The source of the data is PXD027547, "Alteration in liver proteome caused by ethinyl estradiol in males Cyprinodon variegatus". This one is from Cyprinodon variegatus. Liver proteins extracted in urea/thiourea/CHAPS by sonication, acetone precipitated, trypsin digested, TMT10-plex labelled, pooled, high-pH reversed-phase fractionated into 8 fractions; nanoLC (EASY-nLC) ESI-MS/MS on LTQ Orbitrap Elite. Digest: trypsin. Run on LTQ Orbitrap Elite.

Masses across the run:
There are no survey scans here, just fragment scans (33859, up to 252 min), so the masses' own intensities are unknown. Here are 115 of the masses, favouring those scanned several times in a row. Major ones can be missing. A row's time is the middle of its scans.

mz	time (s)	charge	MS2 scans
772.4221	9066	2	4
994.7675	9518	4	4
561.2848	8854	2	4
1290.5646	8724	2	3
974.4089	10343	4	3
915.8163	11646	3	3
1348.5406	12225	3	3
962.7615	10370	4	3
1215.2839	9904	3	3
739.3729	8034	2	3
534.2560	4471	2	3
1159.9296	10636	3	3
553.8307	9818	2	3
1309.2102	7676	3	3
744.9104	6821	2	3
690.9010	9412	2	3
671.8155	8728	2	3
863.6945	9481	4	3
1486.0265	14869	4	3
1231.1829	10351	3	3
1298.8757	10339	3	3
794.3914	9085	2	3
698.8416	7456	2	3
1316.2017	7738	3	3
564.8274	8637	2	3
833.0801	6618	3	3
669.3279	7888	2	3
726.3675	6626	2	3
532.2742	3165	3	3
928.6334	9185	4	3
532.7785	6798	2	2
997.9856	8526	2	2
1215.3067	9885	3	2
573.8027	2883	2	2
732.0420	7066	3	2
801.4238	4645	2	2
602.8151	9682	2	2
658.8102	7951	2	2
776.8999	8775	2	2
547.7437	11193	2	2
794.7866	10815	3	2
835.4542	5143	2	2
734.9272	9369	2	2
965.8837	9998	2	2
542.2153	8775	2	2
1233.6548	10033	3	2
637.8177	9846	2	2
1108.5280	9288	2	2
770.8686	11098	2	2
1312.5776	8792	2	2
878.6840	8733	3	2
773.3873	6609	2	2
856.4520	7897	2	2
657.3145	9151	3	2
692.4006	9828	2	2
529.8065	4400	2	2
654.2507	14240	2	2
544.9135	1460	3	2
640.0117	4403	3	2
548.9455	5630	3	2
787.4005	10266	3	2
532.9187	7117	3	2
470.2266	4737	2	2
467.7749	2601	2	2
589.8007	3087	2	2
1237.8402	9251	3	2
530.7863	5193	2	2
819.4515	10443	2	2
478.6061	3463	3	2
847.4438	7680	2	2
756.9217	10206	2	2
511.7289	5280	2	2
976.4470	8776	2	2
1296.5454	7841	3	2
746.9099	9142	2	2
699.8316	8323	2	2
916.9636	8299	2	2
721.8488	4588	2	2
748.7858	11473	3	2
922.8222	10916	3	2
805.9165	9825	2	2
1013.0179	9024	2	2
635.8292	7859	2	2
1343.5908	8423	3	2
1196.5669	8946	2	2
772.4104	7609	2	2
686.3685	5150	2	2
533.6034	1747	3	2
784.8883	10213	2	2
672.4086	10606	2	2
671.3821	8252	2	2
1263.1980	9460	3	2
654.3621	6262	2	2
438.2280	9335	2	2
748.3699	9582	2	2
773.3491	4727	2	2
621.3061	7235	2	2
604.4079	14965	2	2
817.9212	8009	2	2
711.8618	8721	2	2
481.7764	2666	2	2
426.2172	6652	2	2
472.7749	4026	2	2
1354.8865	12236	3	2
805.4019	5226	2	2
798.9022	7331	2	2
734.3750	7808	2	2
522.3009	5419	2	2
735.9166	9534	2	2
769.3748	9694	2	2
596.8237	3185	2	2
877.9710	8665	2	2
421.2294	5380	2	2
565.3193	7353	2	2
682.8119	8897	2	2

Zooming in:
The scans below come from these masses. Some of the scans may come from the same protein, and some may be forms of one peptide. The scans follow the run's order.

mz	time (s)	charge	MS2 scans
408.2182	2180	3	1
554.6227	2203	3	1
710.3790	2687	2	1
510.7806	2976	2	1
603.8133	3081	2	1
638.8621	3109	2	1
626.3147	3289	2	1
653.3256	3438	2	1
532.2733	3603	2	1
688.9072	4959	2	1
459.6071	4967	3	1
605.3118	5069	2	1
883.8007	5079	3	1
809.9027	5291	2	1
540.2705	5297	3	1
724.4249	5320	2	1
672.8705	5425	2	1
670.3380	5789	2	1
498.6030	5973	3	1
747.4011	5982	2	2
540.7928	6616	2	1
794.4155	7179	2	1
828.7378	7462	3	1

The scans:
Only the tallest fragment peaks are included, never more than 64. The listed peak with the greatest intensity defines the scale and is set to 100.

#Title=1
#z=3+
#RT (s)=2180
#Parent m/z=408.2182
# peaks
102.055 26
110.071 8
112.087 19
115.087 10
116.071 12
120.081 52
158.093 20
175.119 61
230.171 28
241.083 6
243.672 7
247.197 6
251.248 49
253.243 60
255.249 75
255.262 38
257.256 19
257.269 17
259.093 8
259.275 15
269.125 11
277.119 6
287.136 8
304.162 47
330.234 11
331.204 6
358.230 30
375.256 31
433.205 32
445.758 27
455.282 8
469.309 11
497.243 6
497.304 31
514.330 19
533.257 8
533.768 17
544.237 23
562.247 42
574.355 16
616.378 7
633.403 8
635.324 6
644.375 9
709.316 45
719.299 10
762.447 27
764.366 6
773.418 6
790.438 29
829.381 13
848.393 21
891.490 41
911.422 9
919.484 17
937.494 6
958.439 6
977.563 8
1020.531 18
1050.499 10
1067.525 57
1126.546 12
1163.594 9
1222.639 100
Proposed sequence: [+229.1629]-QRFEEER
Assignment confidence: near certain, 99%
Peak labels: imm E = 102.055, imm R-NH3 = 112.087, imm F = 120.081, y1-NH3 = 158.093, y1 = 175.119, intact tag = 230.171, y2-NH3 = 287.136, y2 = 304.162, a1 = 330.234, b3++ = 331.204, b1 = 358.230, y3 = 433.205, b2-NH3 = 497.304, b2 = 514.330, y4-H2O = 544.237, y4 = 562.247, a3 = 633.403, b3-NH3 = 644.375, y5 = 709.316, a4 = 762.447, b4-NH3 = 773.418, b4 = 790.438, y6-NH3 = 848.393, a5 = 891.490, b5 = 919.484, precursor = 1222.639

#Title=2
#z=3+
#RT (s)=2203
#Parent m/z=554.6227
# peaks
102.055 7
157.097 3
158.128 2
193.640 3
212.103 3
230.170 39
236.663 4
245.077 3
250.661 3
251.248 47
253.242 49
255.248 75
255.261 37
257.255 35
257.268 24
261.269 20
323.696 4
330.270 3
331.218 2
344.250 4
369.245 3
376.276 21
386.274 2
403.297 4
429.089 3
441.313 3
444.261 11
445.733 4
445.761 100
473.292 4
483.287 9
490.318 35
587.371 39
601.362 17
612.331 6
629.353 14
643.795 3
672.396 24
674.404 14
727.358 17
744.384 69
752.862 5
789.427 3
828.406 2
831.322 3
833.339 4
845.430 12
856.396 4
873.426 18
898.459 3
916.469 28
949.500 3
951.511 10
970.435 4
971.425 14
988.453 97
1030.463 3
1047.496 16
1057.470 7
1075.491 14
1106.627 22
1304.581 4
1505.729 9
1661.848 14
Proposed sequence: [+229.1629]-RNEDEDSPNK[+229.1629]
Assignment confidence: near certain, 99%
Peak labels: imm E = 102.055, b1++ = 193.640, intact tag = 230.170, b2++ = 250.661, y1 = 376.276, b1 = 386.274, y2-NH3 = 473.292, b2-NH3 = 483.287, y2 = 490.318, y3 = 587.371, a3 = 601.362, b3-NH3 = 612.331, b3 = 629.353, b9++ = 643.795, y4 = 674.404, b4-NH3 = 727.358, b4 = 744.384, y5 = 789.427, a5 = 845.430, b5-NH3 = 856.396, b5 = 873.426, b6-H2O = 970.435, b6-NH3 = 971.425, b6 = 988.453, a7 = 1047.496, b7-H2O = 1057.470, b7 = 1075.491, precursor = 1661.848

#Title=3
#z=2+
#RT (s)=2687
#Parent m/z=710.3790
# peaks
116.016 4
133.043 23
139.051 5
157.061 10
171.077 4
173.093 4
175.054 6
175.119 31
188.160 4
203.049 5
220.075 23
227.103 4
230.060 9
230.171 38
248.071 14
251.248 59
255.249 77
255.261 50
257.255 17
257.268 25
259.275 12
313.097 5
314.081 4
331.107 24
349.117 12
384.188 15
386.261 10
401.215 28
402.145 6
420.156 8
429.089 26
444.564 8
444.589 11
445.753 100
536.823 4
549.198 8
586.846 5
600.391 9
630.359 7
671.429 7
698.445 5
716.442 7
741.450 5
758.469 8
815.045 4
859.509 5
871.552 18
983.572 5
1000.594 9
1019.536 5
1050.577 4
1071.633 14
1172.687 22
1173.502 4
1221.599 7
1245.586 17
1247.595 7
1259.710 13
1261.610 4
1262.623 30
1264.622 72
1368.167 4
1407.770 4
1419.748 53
Proposed sequence: C[+57.0215]STAELK[+229.1629]PER
Assignment confidence: near certain, 99%
Peak labels: a1 = 133.043, y1 = 175.119, a2 = 220.075, b2-H2O = 230.060, intact tag = 230.171, b2 = 248.071, b3-H2O = 331.107, b3 = 349.117, y3-NH3 = 384.188, y3 = 401.215, b4-H2O = 402.145, b4 = 420.156, b5 = 549.198, y8++ = 586.846, internal-ELK[+229.1629] = 600.391, y9++ = 630.359, internal-AELK[+229.1629] = 671.429, y4-NH3 = 741.450, y4 = 758.469, y5 = 871.552, y6-NH3 = 983.572, y6 = 1000.594, b7 = 1019.536, y7 = 1071.633, y8 = 1172.687, y9 = 1259.710, precursor = 1419.748

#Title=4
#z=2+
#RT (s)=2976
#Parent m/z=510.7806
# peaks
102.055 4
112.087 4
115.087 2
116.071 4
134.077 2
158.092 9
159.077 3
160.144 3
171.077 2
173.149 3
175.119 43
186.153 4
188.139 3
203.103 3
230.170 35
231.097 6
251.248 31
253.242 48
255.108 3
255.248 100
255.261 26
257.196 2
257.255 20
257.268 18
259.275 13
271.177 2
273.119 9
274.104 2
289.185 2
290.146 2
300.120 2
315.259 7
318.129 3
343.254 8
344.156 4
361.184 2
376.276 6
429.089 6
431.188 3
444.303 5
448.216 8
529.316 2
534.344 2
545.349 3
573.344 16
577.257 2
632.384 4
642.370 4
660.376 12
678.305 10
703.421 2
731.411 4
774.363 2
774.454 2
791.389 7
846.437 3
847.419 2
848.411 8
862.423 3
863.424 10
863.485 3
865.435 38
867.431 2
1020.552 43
Proposed sequence: [+229.1629]-LTESADR
Assignment confidence: near certain, 99%
Peak labels: imm E = 102.055, imm R-NH3 = 112.087, y1-NH3 = 158.092, y1 = 175.119, intact tag = 230.170, y2-NH3 = 273.119, internal-SAD = 274.104, y2 = 290.146, internal-TES-H2O = 300.120, a1 = 315.259, internal-TES = 318.129, b1 = 343.254, y3-NH3 = 344.156, y3 = 361.184, y4-NH3 = 431.188, b2 = 444.303, y4 = 448.216, a3 = 545.349, b3 = 573.344, y5 = 577.257, a4 = 632.384, b4-H2O = 642.370, b4 = 660.376, y6 = 678.305, a5 = 703.421, b5 = 731.411, b6 = 846.437, precursor = 1020.552

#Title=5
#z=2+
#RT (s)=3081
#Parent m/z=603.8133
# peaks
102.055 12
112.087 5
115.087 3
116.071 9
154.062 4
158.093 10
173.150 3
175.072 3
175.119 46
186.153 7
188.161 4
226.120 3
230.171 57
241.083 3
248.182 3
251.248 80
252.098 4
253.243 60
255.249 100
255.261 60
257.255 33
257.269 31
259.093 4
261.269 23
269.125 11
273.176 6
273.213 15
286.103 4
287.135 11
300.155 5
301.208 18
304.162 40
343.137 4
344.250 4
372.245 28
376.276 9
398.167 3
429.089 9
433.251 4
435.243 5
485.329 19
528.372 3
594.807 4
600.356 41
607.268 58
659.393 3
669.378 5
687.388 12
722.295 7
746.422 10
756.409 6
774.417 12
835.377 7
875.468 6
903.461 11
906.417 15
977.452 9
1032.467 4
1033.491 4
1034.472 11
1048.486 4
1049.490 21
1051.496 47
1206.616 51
Proposed sequence: [+229.1629]-AALDSSEER
Assignment confidence: near certain, 99%
Peak labels: imm E = 102.055, imm R-NH3 = 112.087, y1-NH3 = 158.093, y1 = 175.119, intact tag = 230.171, a1 = 273.213, y2-NH3 = 287.135, internal-ALD = 300.155, b1 = 301.208, y2 = 304.162, a2 = 344.250, b2 = 372.245, b3 = 485.329, precursor-H2O++ = 594.807, b4 = 600.356, y5 = 607.268, a5 = 659.393, b5-H2O = 669.378, b5 = 687.388, y6 = 722.295, a6 = 746.422, b6-H2O = 756.409, b6 = 774.417, y7 = 835.377, a7 = 875.468, b7 = 903.461, y8 = 906.417, precursor = 1206.616

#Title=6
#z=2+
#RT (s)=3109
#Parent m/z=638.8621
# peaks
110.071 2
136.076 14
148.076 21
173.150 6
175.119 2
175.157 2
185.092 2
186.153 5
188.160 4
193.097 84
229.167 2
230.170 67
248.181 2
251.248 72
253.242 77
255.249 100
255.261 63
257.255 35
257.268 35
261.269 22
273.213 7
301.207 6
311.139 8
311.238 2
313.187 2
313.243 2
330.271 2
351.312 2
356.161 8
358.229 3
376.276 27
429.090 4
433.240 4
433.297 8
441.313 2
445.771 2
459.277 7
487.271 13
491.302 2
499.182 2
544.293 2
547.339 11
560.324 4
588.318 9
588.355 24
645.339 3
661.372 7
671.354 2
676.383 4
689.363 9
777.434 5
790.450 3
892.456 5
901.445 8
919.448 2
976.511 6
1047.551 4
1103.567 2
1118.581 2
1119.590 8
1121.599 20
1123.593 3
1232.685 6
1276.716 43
Proposed sequence: [+229.1629]-AGETTPDK[+229.1629]
Assignment confidence: very likely, 90%
Peak labels: intact tag = 230.170, a1 = 273.213, b1 = 301.207, b2 = 358.229, y1 = 376.276, a3 = 459.277, b3 = 487.271, y2 = 491.302, a4 = 560.324, b4 = 588.318, y3 = 588.355, a5 = 661.372, b5-H2O = 671.354, b5 = 689.363, y5 = 790.450, b7 = 901.445, y7 = 976.511, precursor = 1276.716

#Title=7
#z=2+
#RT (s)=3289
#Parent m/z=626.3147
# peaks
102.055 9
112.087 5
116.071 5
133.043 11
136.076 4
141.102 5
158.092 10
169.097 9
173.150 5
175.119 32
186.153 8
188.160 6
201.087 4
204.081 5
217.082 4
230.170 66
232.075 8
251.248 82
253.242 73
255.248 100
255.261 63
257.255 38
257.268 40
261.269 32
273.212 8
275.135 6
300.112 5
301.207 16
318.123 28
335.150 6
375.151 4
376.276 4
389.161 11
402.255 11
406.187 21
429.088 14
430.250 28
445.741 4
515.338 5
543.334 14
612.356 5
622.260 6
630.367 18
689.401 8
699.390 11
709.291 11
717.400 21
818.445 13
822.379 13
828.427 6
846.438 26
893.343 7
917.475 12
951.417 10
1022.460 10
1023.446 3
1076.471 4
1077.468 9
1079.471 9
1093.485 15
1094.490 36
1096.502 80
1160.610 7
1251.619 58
Proposed sequence: [+229.1629]-AELSSEAC[+57.0215]R
Assignment confidence: near certain, 99%
Peak labels: imm E = 102.055, imm R-NH3 = 112.087, imm C(cam) = 133.043, y1-NH3 = 158.092, y1 = 175.119, intact tag = 230.170, a1 = 273.212, b1 = 301.207, y2-NH3 = 318.123, y2 = 335.150, internal-SSEA = 375.151, y3-NH3 = 389.161, a2 = 402.255, y3 = 406.187, b2 = 430.250, a3 = 515.338, b3 = 543.334, b4-H2O = 612.356, y5 = 622.260, b4 = 630.367, a5 = 689.401, b5-H2O = 699.390, y6 = 709.291, b5 = 717.400, a6 = 818.445, y7 = 822.379, b6-H2O = 828.427, b6 = 846.438, b7 = 917.475, y8 = 951.417, precursor = 1251.619

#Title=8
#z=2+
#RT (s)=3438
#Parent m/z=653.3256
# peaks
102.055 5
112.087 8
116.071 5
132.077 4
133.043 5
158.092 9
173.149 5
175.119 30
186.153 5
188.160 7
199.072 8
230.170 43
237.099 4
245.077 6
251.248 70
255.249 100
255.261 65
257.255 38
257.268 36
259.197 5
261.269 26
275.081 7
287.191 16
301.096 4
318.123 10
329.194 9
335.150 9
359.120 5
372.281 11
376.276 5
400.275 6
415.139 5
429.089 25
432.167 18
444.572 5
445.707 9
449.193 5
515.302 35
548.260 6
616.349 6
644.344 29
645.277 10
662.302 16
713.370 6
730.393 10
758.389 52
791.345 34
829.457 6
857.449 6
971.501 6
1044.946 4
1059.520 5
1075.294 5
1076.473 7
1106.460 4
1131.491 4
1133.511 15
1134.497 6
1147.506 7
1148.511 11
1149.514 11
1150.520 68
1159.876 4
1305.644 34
Proposed sequence: [+229.1629]-GIDENVNC[+57.0215]R
Assignment confidence: near certain, 99%
Peak labels: imm E = 102.055, imm R-NH3 = 112.087, imm C(cam) = 133.043, y1-NH3 = 158.092, y1 = 175.119, intact tag = 230.170, a1 = 259.197, b1 = 287.191, y2-NH3 = 318.123, y2 = 335.150, internal-DEN = 359.120, a2 = 372.281, b2 = 400.275, y3-NH3 = 432.167, y3 = 449.193, b3 = 515.302, y4 = 548.260, a4 = 616.349, b4 = 644.344, y5-NH3 = 645.277, y5 = 662.302, a5 = 730.393, b5 = 758.389, y6 = 791.345, a6 = 829.457, b6 = 857.449, b7 = 971.501, precursor = 1305.644

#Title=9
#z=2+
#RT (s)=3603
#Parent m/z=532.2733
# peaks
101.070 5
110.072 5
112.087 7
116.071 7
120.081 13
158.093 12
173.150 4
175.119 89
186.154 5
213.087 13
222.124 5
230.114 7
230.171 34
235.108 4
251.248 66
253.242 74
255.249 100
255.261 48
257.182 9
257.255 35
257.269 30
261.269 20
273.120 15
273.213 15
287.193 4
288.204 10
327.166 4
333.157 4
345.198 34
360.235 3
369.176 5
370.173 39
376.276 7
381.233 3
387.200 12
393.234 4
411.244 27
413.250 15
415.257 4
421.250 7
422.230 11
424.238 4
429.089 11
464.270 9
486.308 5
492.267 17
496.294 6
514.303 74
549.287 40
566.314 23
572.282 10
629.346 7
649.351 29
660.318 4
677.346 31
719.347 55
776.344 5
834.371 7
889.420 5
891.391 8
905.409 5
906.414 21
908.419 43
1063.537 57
Proposed sequence: [+229.1629]-DFGQPDR
Assignment confidence: toss-up, 50%
Peak labels: imm Q = 101.070, imm R-NH3 = 112.087, imm F = 120.081, y1-NH3 = 158.093, y1 = 175.119, intact tag = 230.171, y2-NH3 = 273.120, internal-FGQ = 333.157, b1 = 345.198, y3-NH3 = 370.173, y3 = 387.200, a2 = 464.270, b2 = 492.267, b3 = 549.287, y5 = 572.282, a4 = 649.351, b4-NH3 = 660.318, b4 = 677.346, y6 = 719.347, b6 = 889.420, precursor = 1063.537

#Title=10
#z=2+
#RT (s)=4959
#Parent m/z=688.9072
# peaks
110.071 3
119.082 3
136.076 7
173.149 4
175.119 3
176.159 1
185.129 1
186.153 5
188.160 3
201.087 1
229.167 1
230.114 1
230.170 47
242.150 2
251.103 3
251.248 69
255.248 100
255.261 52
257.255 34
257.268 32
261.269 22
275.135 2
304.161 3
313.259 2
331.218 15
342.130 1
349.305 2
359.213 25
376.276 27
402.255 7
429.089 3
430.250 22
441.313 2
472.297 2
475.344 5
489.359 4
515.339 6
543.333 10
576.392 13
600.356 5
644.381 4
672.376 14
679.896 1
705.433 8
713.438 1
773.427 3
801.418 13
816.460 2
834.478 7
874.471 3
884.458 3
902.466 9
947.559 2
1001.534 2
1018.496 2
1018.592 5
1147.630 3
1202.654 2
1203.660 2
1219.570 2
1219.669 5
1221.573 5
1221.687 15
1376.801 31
Proposed sequence: [+229.1629]-EAIEETVK[+229.1629]
Assignment confidence: near certain, 99%
Peak labels: intact tag = 230.170, a1 = 331.218, b1 = 359.213, y1 = 376.276, a2 = 402.255, b2 = 430.250, y2 = 475.344, a3 = 515.339, b3 = 543.333, y3 = 576.392, a4 = 644.381, b4 = 672.376, precursor-H2O++ = 679.896, y4 = 705.433, a5 = 773.427, b5 = 801.418, y5-H2O = 816.460, y5 = 834.478, a6 = 874.471, b6-H2O = 884.458, b6 = 902.466, y6 = 947.559, b7 = 1001.534, y7 = 1018.592, precursor = 1376.801

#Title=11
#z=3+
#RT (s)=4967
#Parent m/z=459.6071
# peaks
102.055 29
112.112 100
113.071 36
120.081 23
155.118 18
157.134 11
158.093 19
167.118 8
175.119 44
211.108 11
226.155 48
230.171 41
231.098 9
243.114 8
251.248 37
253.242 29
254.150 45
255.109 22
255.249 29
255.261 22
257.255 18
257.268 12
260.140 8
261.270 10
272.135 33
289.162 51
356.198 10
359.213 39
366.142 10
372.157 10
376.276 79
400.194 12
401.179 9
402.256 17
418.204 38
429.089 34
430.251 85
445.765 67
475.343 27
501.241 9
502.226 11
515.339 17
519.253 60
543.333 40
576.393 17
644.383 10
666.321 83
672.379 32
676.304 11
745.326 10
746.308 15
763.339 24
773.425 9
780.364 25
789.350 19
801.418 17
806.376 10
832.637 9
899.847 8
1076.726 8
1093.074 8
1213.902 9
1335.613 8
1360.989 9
The same neutral mass as scan 10, at another charge and at about the same time. Shared peaks include that scan's b1, b2, b3, b4, b5, y1, y2 and y3.
Proposed sequence: [+229.1629]-EAIEETVK[+229.1629]
Assignment confidence: near certain, 99%
Peak labels: imm E = 102.055, intact tag = 230.171, b1 = 359.213, y1 = 376.276, a2 = 402.256, b2 = 430.251, y2 = 475.343, a3 = 515.339, b3 = 543.333, y3 = 576.393, a4 = 644.383, b4 = 672.379, a5 = 773.425, b5 = 801.418

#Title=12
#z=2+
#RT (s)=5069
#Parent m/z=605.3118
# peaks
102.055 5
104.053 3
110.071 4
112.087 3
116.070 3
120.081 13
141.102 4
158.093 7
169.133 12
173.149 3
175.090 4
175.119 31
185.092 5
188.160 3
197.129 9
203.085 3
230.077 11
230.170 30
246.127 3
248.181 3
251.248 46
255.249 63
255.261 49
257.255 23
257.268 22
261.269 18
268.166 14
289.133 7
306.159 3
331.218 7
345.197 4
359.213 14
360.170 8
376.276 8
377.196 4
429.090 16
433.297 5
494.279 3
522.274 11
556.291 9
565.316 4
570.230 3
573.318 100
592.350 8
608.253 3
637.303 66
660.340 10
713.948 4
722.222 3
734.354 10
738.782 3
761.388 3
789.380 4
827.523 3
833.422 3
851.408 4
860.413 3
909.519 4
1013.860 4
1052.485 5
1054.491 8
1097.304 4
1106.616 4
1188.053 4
Proposed sequence: [+229.1629]-EYDPVAMR
Assignment confidence: near certain, 99%
Peak labels: imm E = 102.055, imm M = 104.053, imm R-NH3 = 112.087, y1-NH3 = 158.093, y1 = 175.119, intact tag = 230.170, internal-PVA = 268.166, y2-NH3 = 289.133, y2 = 306.159, a1 = 331.218, b1 = 359.213, y3-NH3 = 360.170, y3 = 377.196, a2 = 494.279, b2 = 522.274, y5-NH3 = 556.291, y5 = 573.318, b3 = 637.303, b4 = 734.354, b5 = 833.422, y7 = 851.408

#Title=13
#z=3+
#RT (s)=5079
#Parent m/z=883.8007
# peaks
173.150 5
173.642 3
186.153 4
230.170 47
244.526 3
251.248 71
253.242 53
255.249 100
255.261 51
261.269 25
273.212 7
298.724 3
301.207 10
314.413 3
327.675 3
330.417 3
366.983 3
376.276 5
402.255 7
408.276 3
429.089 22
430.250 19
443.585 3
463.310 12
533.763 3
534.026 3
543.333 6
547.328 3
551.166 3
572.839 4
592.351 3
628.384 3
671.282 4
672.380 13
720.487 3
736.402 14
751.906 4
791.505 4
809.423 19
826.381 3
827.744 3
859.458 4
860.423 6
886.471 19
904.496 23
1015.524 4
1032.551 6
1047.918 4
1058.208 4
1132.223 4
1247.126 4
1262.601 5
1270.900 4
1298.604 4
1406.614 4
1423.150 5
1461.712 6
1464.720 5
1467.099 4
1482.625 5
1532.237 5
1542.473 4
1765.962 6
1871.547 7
Proposed sequence: [+229.1629]-AELEVDGSK[+229.1629]DDQPAGSESK[+229.1629]
Assignment confidence: near certain, 99%
Peak labels: intact tag = 230.170, a1 = 273.212, b1 = 301.207, y1 = 376.276, a2 = 402.255, b2 = 430.250, y2 = 463.310, b3 = 543.333, y3 = 592.351, b4 = 672.380, y5 = 736.402, b10++ = 751.906, b11++ = 809.423, b6 = 886.471, y7 = 904.496, y8-NH3 = 1015.524, y8 = 1032.551, y10 = 1262.601

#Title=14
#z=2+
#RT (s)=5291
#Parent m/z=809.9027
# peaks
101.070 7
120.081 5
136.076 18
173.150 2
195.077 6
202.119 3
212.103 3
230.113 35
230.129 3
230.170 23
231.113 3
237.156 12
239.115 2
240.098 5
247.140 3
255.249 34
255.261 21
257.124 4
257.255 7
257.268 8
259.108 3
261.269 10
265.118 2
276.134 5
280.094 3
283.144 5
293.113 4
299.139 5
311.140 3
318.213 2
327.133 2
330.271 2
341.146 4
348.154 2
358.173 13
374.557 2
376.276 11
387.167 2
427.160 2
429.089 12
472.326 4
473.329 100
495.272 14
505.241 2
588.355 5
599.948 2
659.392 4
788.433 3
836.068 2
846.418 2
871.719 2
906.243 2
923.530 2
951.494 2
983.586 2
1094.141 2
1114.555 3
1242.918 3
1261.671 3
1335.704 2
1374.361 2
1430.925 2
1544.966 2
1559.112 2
Proposed sequence: TQQFYYEADPK[+229.1629]
Assignment confidence: near certain, 99%
Peak labels: imm Q = 101.070, imm F = 120.081, imm Y = 136.076, a2 = 202.119, b2-H2O = 212.103, b2 = 230.113, intact tag = 230.170, internal-QQ = 257.124, internal-YE-CO = 265.118, internal-QF = 276.134, internal-FY-CO = 283.144, internal-YE = 293.113, internal-YY-CO = 299.139, internal-FY = 311.140, internal-YY = 327.133, b3-NH3 = 341.146, b3 = 358.173, y1 = 376.276, y2 = 473.329, b4 = 505.241, y3 = 588.355, y4 = 659.392, y5 = 788.433, y6 = 951.494, y7 = 1114.555

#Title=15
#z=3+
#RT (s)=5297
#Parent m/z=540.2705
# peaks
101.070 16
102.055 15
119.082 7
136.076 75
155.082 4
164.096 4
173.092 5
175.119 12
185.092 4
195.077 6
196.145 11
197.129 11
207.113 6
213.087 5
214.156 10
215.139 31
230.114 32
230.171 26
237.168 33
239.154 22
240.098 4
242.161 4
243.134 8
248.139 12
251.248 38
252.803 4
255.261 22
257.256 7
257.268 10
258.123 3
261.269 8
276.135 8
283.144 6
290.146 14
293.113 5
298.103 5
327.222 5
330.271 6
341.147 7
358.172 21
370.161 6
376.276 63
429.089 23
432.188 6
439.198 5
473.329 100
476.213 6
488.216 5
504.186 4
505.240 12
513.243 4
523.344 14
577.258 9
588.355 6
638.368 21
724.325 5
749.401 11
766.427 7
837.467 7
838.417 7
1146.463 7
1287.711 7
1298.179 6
The same neutral mass as scan 14, at another charge and at about the same time. Recurring here: that scan's b2, b3, b4, y1, y2 and y3.
Proposed sequence: TQQFYYEADPK[+229.1629]
Assignment confidence: near certain, 99%
Peak labels: imm Q = 101.070, imm E = 102.055, imm Y = 136.076, b2-NH3 = 213.087, b2 = 230.114, intact tag = 230.171, y2++ = 237.168, internal-QF-CO = 248.139, internal-QF = 276.135, internal-YE = 293.113, b3-NH3 = 341.147, b3 = 358.172, y1 = 376.276, internal-QFY = 439.198, y2 = 473.329, b4-NH3 = 488.216, b4 = 505.240, y3 = 588.355

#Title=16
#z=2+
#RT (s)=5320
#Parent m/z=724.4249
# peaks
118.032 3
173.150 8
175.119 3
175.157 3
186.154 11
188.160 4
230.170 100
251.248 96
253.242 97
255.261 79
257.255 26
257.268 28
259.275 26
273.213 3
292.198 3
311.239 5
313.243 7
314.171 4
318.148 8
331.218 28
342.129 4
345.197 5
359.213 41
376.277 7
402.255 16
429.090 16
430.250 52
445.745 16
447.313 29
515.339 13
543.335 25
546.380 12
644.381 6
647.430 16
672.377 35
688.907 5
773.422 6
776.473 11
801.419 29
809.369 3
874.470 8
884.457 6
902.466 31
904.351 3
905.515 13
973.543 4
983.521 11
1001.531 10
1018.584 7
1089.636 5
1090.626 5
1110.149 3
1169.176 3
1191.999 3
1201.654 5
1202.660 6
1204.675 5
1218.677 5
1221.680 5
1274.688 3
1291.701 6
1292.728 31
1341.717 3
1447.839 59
Against scan 10, this peptide measures about 71.04 Da heavier. Recurring here: scan 10's b1, b2, b3, b4, b5, b6 and b7. Moved by the same mass: scan 10's y1 to 447.313 (y2 here), y2 to 546.380 (y3 here), y3 to 647.430 (y4 here), y4 to 776.473 (y5 here), y5 to 905.515 (y6 here).
Proposed sequence: [+229.1629]-EAIEETVK[+229.1629]A
Assignment confidence: near certain, 99%
Peak labels: intact tag = 230.170, internal-AIE = 314.171, a1 = 331.218, b1 = 359.213, a2 = 402.255, b2 = 430.250, y2 = 447.313, a3 = 515.339, b3 = 543.335, y3 = 546.380, a4 = 644.381, y4 = 647.430, b4 = 672.377, a5 = 773.422, y5 = 776.473, b5 = 801.419, a6 = 874.470, b6-H2O = 884.457, b6 = 902.466, y6 = 905.515, a7 = 973.543, b7-H2O = 983.521, b7 = 1001.531, y8 = 1089.636, precursor = 1447.839

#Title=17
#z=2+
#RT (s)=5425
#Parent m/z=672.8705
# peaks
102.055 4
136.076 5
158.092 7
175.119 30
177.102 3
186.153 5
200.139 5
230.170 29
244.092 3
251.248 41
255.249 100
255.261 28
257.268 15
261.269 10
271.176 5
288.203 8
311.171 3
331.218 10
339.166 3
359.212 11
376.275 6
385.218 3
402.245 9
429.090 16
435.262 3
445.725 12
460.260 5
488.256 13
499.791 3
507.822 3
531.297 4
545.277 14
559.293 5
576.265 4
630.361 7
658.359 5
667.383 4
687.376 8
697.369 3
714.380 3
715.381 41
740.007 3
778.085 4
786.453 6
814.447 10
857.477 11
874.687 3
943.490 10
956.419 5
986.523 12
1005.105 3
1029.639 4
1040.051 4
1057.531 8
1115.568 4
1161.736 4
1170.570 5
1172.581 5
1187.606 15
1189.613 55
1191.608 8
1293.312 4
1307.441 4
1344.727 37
Proposed sequence: [+229.1629]-EEGLGVENLR
Assignment confidence: near certain, 99%
Peak labels: imm E = 102.055, y1-NH3 = 158.092, y1 = 175.119, intact tag = 230.170, y2-NH3 = 271.176, y2 = 288.203, a1 = 331.218, b1 = 359.212, y3-NH3 = 385.218, y3 = 402.245, a2 = 460.260, b2 = 488.256, b3 = 545.277, y5 = 630.361, b4 = 658.359, y6 = 687.376, b5-H2O = 697.369, b5 = 715.381, a6 = 786.453, b6 = 814.447, y8 = 857.477, b7 = 943.490, y9 = 986.523, b8 = 1057.531, precursor = 1344.727

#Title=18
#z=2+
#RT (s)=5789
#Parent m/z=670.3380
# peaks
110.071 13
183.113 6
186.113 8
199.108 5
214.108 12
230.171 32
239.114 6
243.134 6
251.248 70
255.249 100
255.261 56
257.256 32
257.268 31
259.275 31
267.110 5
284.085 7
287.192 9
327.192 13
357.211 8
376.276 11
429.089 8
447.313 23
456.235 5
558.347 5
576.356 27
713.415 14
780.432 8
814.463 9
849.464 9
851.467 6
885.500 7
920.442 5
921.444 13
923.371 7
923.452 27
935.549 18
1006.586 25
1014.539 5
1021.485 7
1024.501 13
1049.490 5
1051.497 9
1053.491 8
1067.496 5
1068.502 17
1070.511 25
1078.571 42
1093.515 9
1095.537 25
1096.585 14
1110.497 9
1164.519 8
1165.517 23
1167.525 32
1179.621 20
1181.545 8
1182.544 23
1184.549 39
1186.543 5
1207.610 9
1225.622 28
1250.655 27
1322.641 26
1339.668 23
Proposed sequence: none found

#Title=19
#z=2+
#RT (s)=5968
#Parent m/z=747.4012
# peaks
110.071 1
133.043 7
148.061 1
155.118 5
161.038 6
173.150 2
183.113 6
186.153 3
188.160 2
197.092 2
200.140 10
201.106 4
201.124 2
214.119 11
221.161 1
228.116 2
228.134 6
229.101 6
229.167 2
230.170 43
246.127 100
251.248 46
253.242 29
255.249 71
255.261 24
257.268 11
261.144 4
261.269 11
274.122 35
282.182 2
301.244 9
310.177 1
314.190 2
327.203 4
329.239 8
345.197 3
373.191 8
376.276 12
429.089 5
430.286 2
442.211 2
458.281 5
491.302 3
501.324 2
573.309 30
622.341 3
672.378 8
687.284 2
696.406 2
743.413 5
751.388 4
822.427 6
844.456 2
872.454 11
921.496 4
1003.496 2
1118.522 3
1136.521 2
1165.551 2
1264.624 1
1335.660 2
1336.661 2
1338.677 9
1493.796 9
Proposed sequence: [+229.1629]-VEDVAEMDK[+229.1629]
Assignment confidence: near certain, 99%
Peak labels: intact tag = 230.170, a1 = 301.244, b1 = 329.239, y1 = 376.276, a2 = 430.286, b2 = 458.281, y2 = 491.302, b3 = 573.309, y3 = 622.341, b4 = 672.378, b5 = 743.413, y4 = 751.388, y5 = 822.427, a6 = 844.456, b6 = 872.454, y6 = 921.496, b7 = 1003.496, b8 = 1118.522, y8 = 1165.551, precursor = 1493.796

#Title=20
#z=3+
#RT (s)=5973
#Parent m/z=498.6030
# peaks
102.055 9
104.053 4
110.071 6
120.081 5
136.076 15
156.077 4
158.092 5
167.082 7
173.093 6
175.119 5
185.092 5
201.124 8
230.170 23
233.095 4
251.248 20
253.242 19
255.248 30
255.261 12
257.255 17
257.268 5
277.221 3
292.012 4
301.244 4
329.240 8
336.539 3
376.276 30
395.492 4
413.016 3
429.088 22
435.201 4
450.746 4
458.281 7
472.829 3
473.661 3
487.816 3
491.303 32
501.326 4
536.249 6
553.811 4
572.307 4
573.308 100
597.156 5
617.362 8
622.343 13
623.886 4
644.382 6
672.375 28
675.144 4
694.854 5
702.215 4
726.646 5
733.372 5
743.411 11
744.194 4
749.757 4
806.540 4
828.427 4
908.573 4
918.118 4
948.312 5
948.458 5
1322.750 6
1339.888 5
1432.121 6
The same neutral mass as scan 19, at another charge and at about the same time. Recurring here: that scan's b1, b2, b3, b4, b5, y1, y2 and y3.
Proposed sequence: [+229.1629]-VEDVAEMDK[+229.1629]
Assignment confidence: near certain, 99%
Peak labels: imm E = 102.055, imm M = 104.053, intact tag = 230.170, a1 = 301.244, b1 = 329.240, y1 = 376.276, b2 = 458.281, y2 = 491.303, b3 = 573.308, y3 = 622.343, a4 = 644.382, b4 = 672.375, y4-H2O = 733.372, b5 = 743.411

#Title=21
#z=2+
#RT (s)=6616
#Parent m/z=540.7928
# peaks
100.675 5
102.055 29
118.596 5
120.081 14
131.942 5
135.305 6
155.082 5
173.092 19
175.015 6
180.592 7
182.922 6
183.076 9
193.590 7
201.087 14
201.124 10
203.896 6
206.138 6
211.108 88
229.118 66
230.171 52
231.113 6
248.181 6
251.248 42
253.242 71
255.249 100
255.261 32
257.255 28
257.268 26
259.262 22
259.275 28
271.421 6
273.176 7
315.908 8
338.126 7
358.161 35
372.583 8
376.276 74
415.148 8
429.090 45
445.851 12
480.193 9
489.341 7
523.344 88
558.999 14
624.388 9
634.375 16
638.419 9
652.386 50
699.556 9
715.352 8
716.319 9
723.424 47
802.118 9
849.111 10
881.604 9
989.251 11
Proposed sequence: [+42.0106]-SVEAEFK[+229.1629]
Assignment confidence: near certain, 99%
Peak labels: a1 = 102.055, imm F = 120.081, internal-EA-CO = 173.092, internal-EA-H2O = 183.076, internal-EA = 201.087, a2 = 201.124, b2-H2O = 211.108, b2 = 229.118, intact tag = 230.171, b3 = 358.161, y1 = 376.276, y2 = 523.344, y3-H2O = 634.375, y3 = 652.386, y4 = 723.424

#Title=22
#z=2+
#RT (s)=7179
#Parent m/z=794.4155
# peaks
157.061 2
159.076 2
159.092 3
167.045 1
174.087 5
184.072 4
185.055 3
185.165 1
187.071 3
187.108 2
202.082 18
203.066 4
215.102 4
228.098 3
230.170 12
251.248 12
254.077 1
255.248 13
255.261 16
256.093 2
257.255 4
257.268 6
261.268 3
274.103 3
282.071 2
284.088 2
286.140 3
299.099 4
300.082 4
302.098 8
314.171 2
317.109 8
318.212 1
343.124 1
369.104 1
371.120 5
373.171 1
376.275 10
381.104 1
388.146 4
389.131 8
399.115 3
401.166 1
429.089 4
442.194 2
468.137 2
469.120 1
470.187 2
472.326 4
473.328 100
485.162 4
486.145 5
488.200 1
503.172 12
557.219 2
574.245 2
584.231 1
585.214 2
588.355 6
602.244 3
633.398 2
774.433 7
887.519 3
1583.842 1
Proposed sequence: NSDADVVIWDPK[+229.1629]
Assignment confidence: near certain, 99%
Peak labels: internal-DA-CO = 159.076, imm W = 159.092, a2 = 174.087, b2-H2O = 184.072, b2-NH3 = 185.055, internal-DA = 187.071, internal-DV-CO = 187.108, b2 = 202.082, internal-SD = 203.066, internal-DV = 215.102, intact tag = 230.170, internal-SDA-H2O = 256.093, internal-SDA = 274.103, internal-ADV = 286.140, b3-H2O = 299.099, b3-NH3 = 300.082, internal-DAD = 302.098, internal-DVV = 314.171, b3 = 317.109, b4-NH3 = 371.120, y1 = 376.275, b4 = 388.146, internal-SDAD = 389.131, internal-DADV = 401.166, y2 = 473.328, b5-H2O = 485.162, b5-NH3 = 486.145, b5 = 503.172, a6 = 574.245, b6-H2O = 584.231, b6-NH3 = 585.214, y3 = 588.355, b6 = 602.244, y4 = 774.433, y5 = 887.519

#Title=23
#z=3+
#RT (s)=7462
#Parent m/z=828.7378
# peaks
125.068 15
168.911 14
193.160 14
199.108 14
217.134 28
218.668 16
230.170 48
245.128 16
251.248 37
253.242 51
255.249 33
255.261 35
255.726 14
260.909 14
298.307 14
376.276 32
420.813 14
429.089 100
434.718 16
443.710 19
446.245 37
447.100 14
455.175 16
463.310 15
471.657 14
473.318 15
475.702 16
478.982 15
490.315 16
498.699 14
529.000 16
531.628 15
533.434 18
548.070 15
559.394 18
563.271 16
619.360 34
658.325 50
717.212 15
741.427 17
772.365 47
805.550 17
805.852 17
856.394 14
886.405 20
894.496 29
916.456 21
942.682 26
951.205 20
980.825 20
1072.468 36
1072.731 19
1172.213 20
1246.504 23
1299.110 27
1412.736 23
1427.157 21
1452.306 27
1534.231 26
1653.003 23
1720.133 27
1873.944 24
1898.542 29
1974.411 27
Proposed sequence: [+229.1629]-DTPDNNADTPFEFTAENK[+229.1629]
Assignment confidence: very likely, 90%
Peak labels: intact tag = 230.170, y1 = 376.276, b2 = 446.245, y2 = 490.315, y3 = 619.360, b4 = 658.325, b5 = 772.365, b6 = 886.405, b8 = 1072.468, y10 = 1412.736

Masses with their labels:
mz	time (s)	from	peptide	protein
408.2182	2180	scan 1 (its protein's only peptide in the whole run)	[+229.1629]-QRFEEER	Drebrin 1 (A0A3Q2G3L2) (rests on one peptide)
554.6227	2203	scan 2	[+229.1629]-RNEDEDSPNK[+229.1629]	Large ribosomal subunit protein eL31 (A0A3Q2E6W8)
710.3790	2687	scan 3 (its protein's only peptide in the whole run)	C[+57.0215]STAELK[+229.1629]PER	Homogentisate 1,2-dioxygenase (A0A3Q2CKA6) (rests on one peptide)
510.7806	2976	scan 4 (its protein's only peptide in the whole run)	[+229.1629]-LTESADR	Apolipoprotein A-IV-like (A0A3Q2G1N4) (rests on one peptide)
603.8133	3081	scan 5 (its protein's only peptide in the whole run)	[+229.1629]-AALDSSEER	Transporter (A0A3Q2CHI7) (rests on one peptide)
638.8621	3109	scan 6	[+229.1629]-AGETTPDK[+229.1629]	NADH dehydrogenase [ubiquinone] flavoprotein 2, mitochondrial (A0A3Q2GAM0)
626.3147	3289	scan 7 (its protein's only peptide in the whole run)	[+229.1629]-AELSSEAC[+57.0215]R	Selenoprotein F (A0A3Q2GEU0) (rests on one peptide)
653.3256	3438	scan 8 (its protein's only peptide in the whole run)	[+229.1629]-GIDENVNC[+57.0215]R	P53 apoptosis effector related to pmp22 (A0A3Q2D6N3) (rests on one peptide)
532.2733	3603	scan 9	[+229.1629]-DFGQPDR (uncertain)	Heterogeneous nuclear ribonucleoprotein M (A0A3Q2DFE2), if the peptide is right
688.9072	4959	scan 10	[+229.1629]-EAIEETVK[+229.1629]	Alpha-1,4 glucan phosphorylase (A0A3Q2CIL7)
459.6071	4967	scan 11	[+229.1629]-EAIEETVK[+229.1629]	Alpha-1,4 glucan phosphorylase (A0A3Q2CIL7)
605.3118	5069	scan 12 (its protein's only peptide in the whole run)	[+229.1629]-EYDPVAMR	Microtubule-associated protein RP/EB family member 1 (A0A3Q2CJX8) (rests on one peptide)
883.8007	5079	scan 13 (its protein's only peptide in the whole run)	[+229.1629]-AELEVDGSK[+229.1629]DDQPAGSESK[+229.1629]	Monocarboxylate transporter 10 (A0A3Q2CVV7) (rests on one peptide)
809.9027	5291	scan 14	TQQFYYEADPK[+229.1629]	Alpha-1,4 glucan phosphorylase (A0A3Q2CIL7)
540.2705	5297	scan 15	TQQFYYEADPK[+229.1629]	Alpha-1,4 glucan phosphorylase (A0A3Q2CIL7)
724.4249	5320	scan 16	[+229.1629]-EAIEETVK[+229.1629]A	Alpha-1,4 glucan phosphorylase (A0A3Q2CIL7)
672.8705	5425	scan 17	[+229.1629]-EEGLGVENLR	acetyl-CoA carboxylase (A0A3Q2C9J6)
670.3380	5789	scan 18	unknown	-
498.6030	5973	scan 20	[+229.1629]-VEDVAEMDK[+229.1629]	Alpha-1,4 glucan phosphorylase (A0A3Q2CIL7)
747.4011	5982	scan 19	[+229.1629]-VEDVAEMDK[+229.1629]	Alpha-1,4 glucan phosphorylase (A0A3Q2CIL7)
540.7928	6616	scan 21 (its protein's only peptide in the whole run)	[+42.0106]-SVEAEFK[+229.1629]	Acyl-CoA binding domain containing 7 (A0A3Q2G8T7) (rests on one peptide)
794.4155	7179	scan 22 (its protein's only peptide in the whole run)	NSDADVVIWDPK[+229.1629]	Dihydropyrimidinase (A0A3Q2CQB2) (rests on one peptide)
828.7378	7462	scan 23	[+229.1629]-DTPDNNADTPFEFTAENK[+229.1629]	NADH dehydrogenase [ubiquinone] flavoprotein 2, mitochondrial (A0A3Q2GAM0)

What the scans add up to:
- Scans 6 and 23: 2 peptides of NADH dehydrogenase [ubiquinone] flavoprotein 2, mitochondrial (A0A3Q2GAM0). These scans cover residues 38-55 and 155-162 of its 244 residues.
- Scans 10, 11, 14, 15, 16, 19 and 20: 4 peptides of Alpha-1,4 glucan phosphorylase (A0A3Q2CIL7). These scans cover residues 116-126, 759-767 and 886-894 of its 898 residues.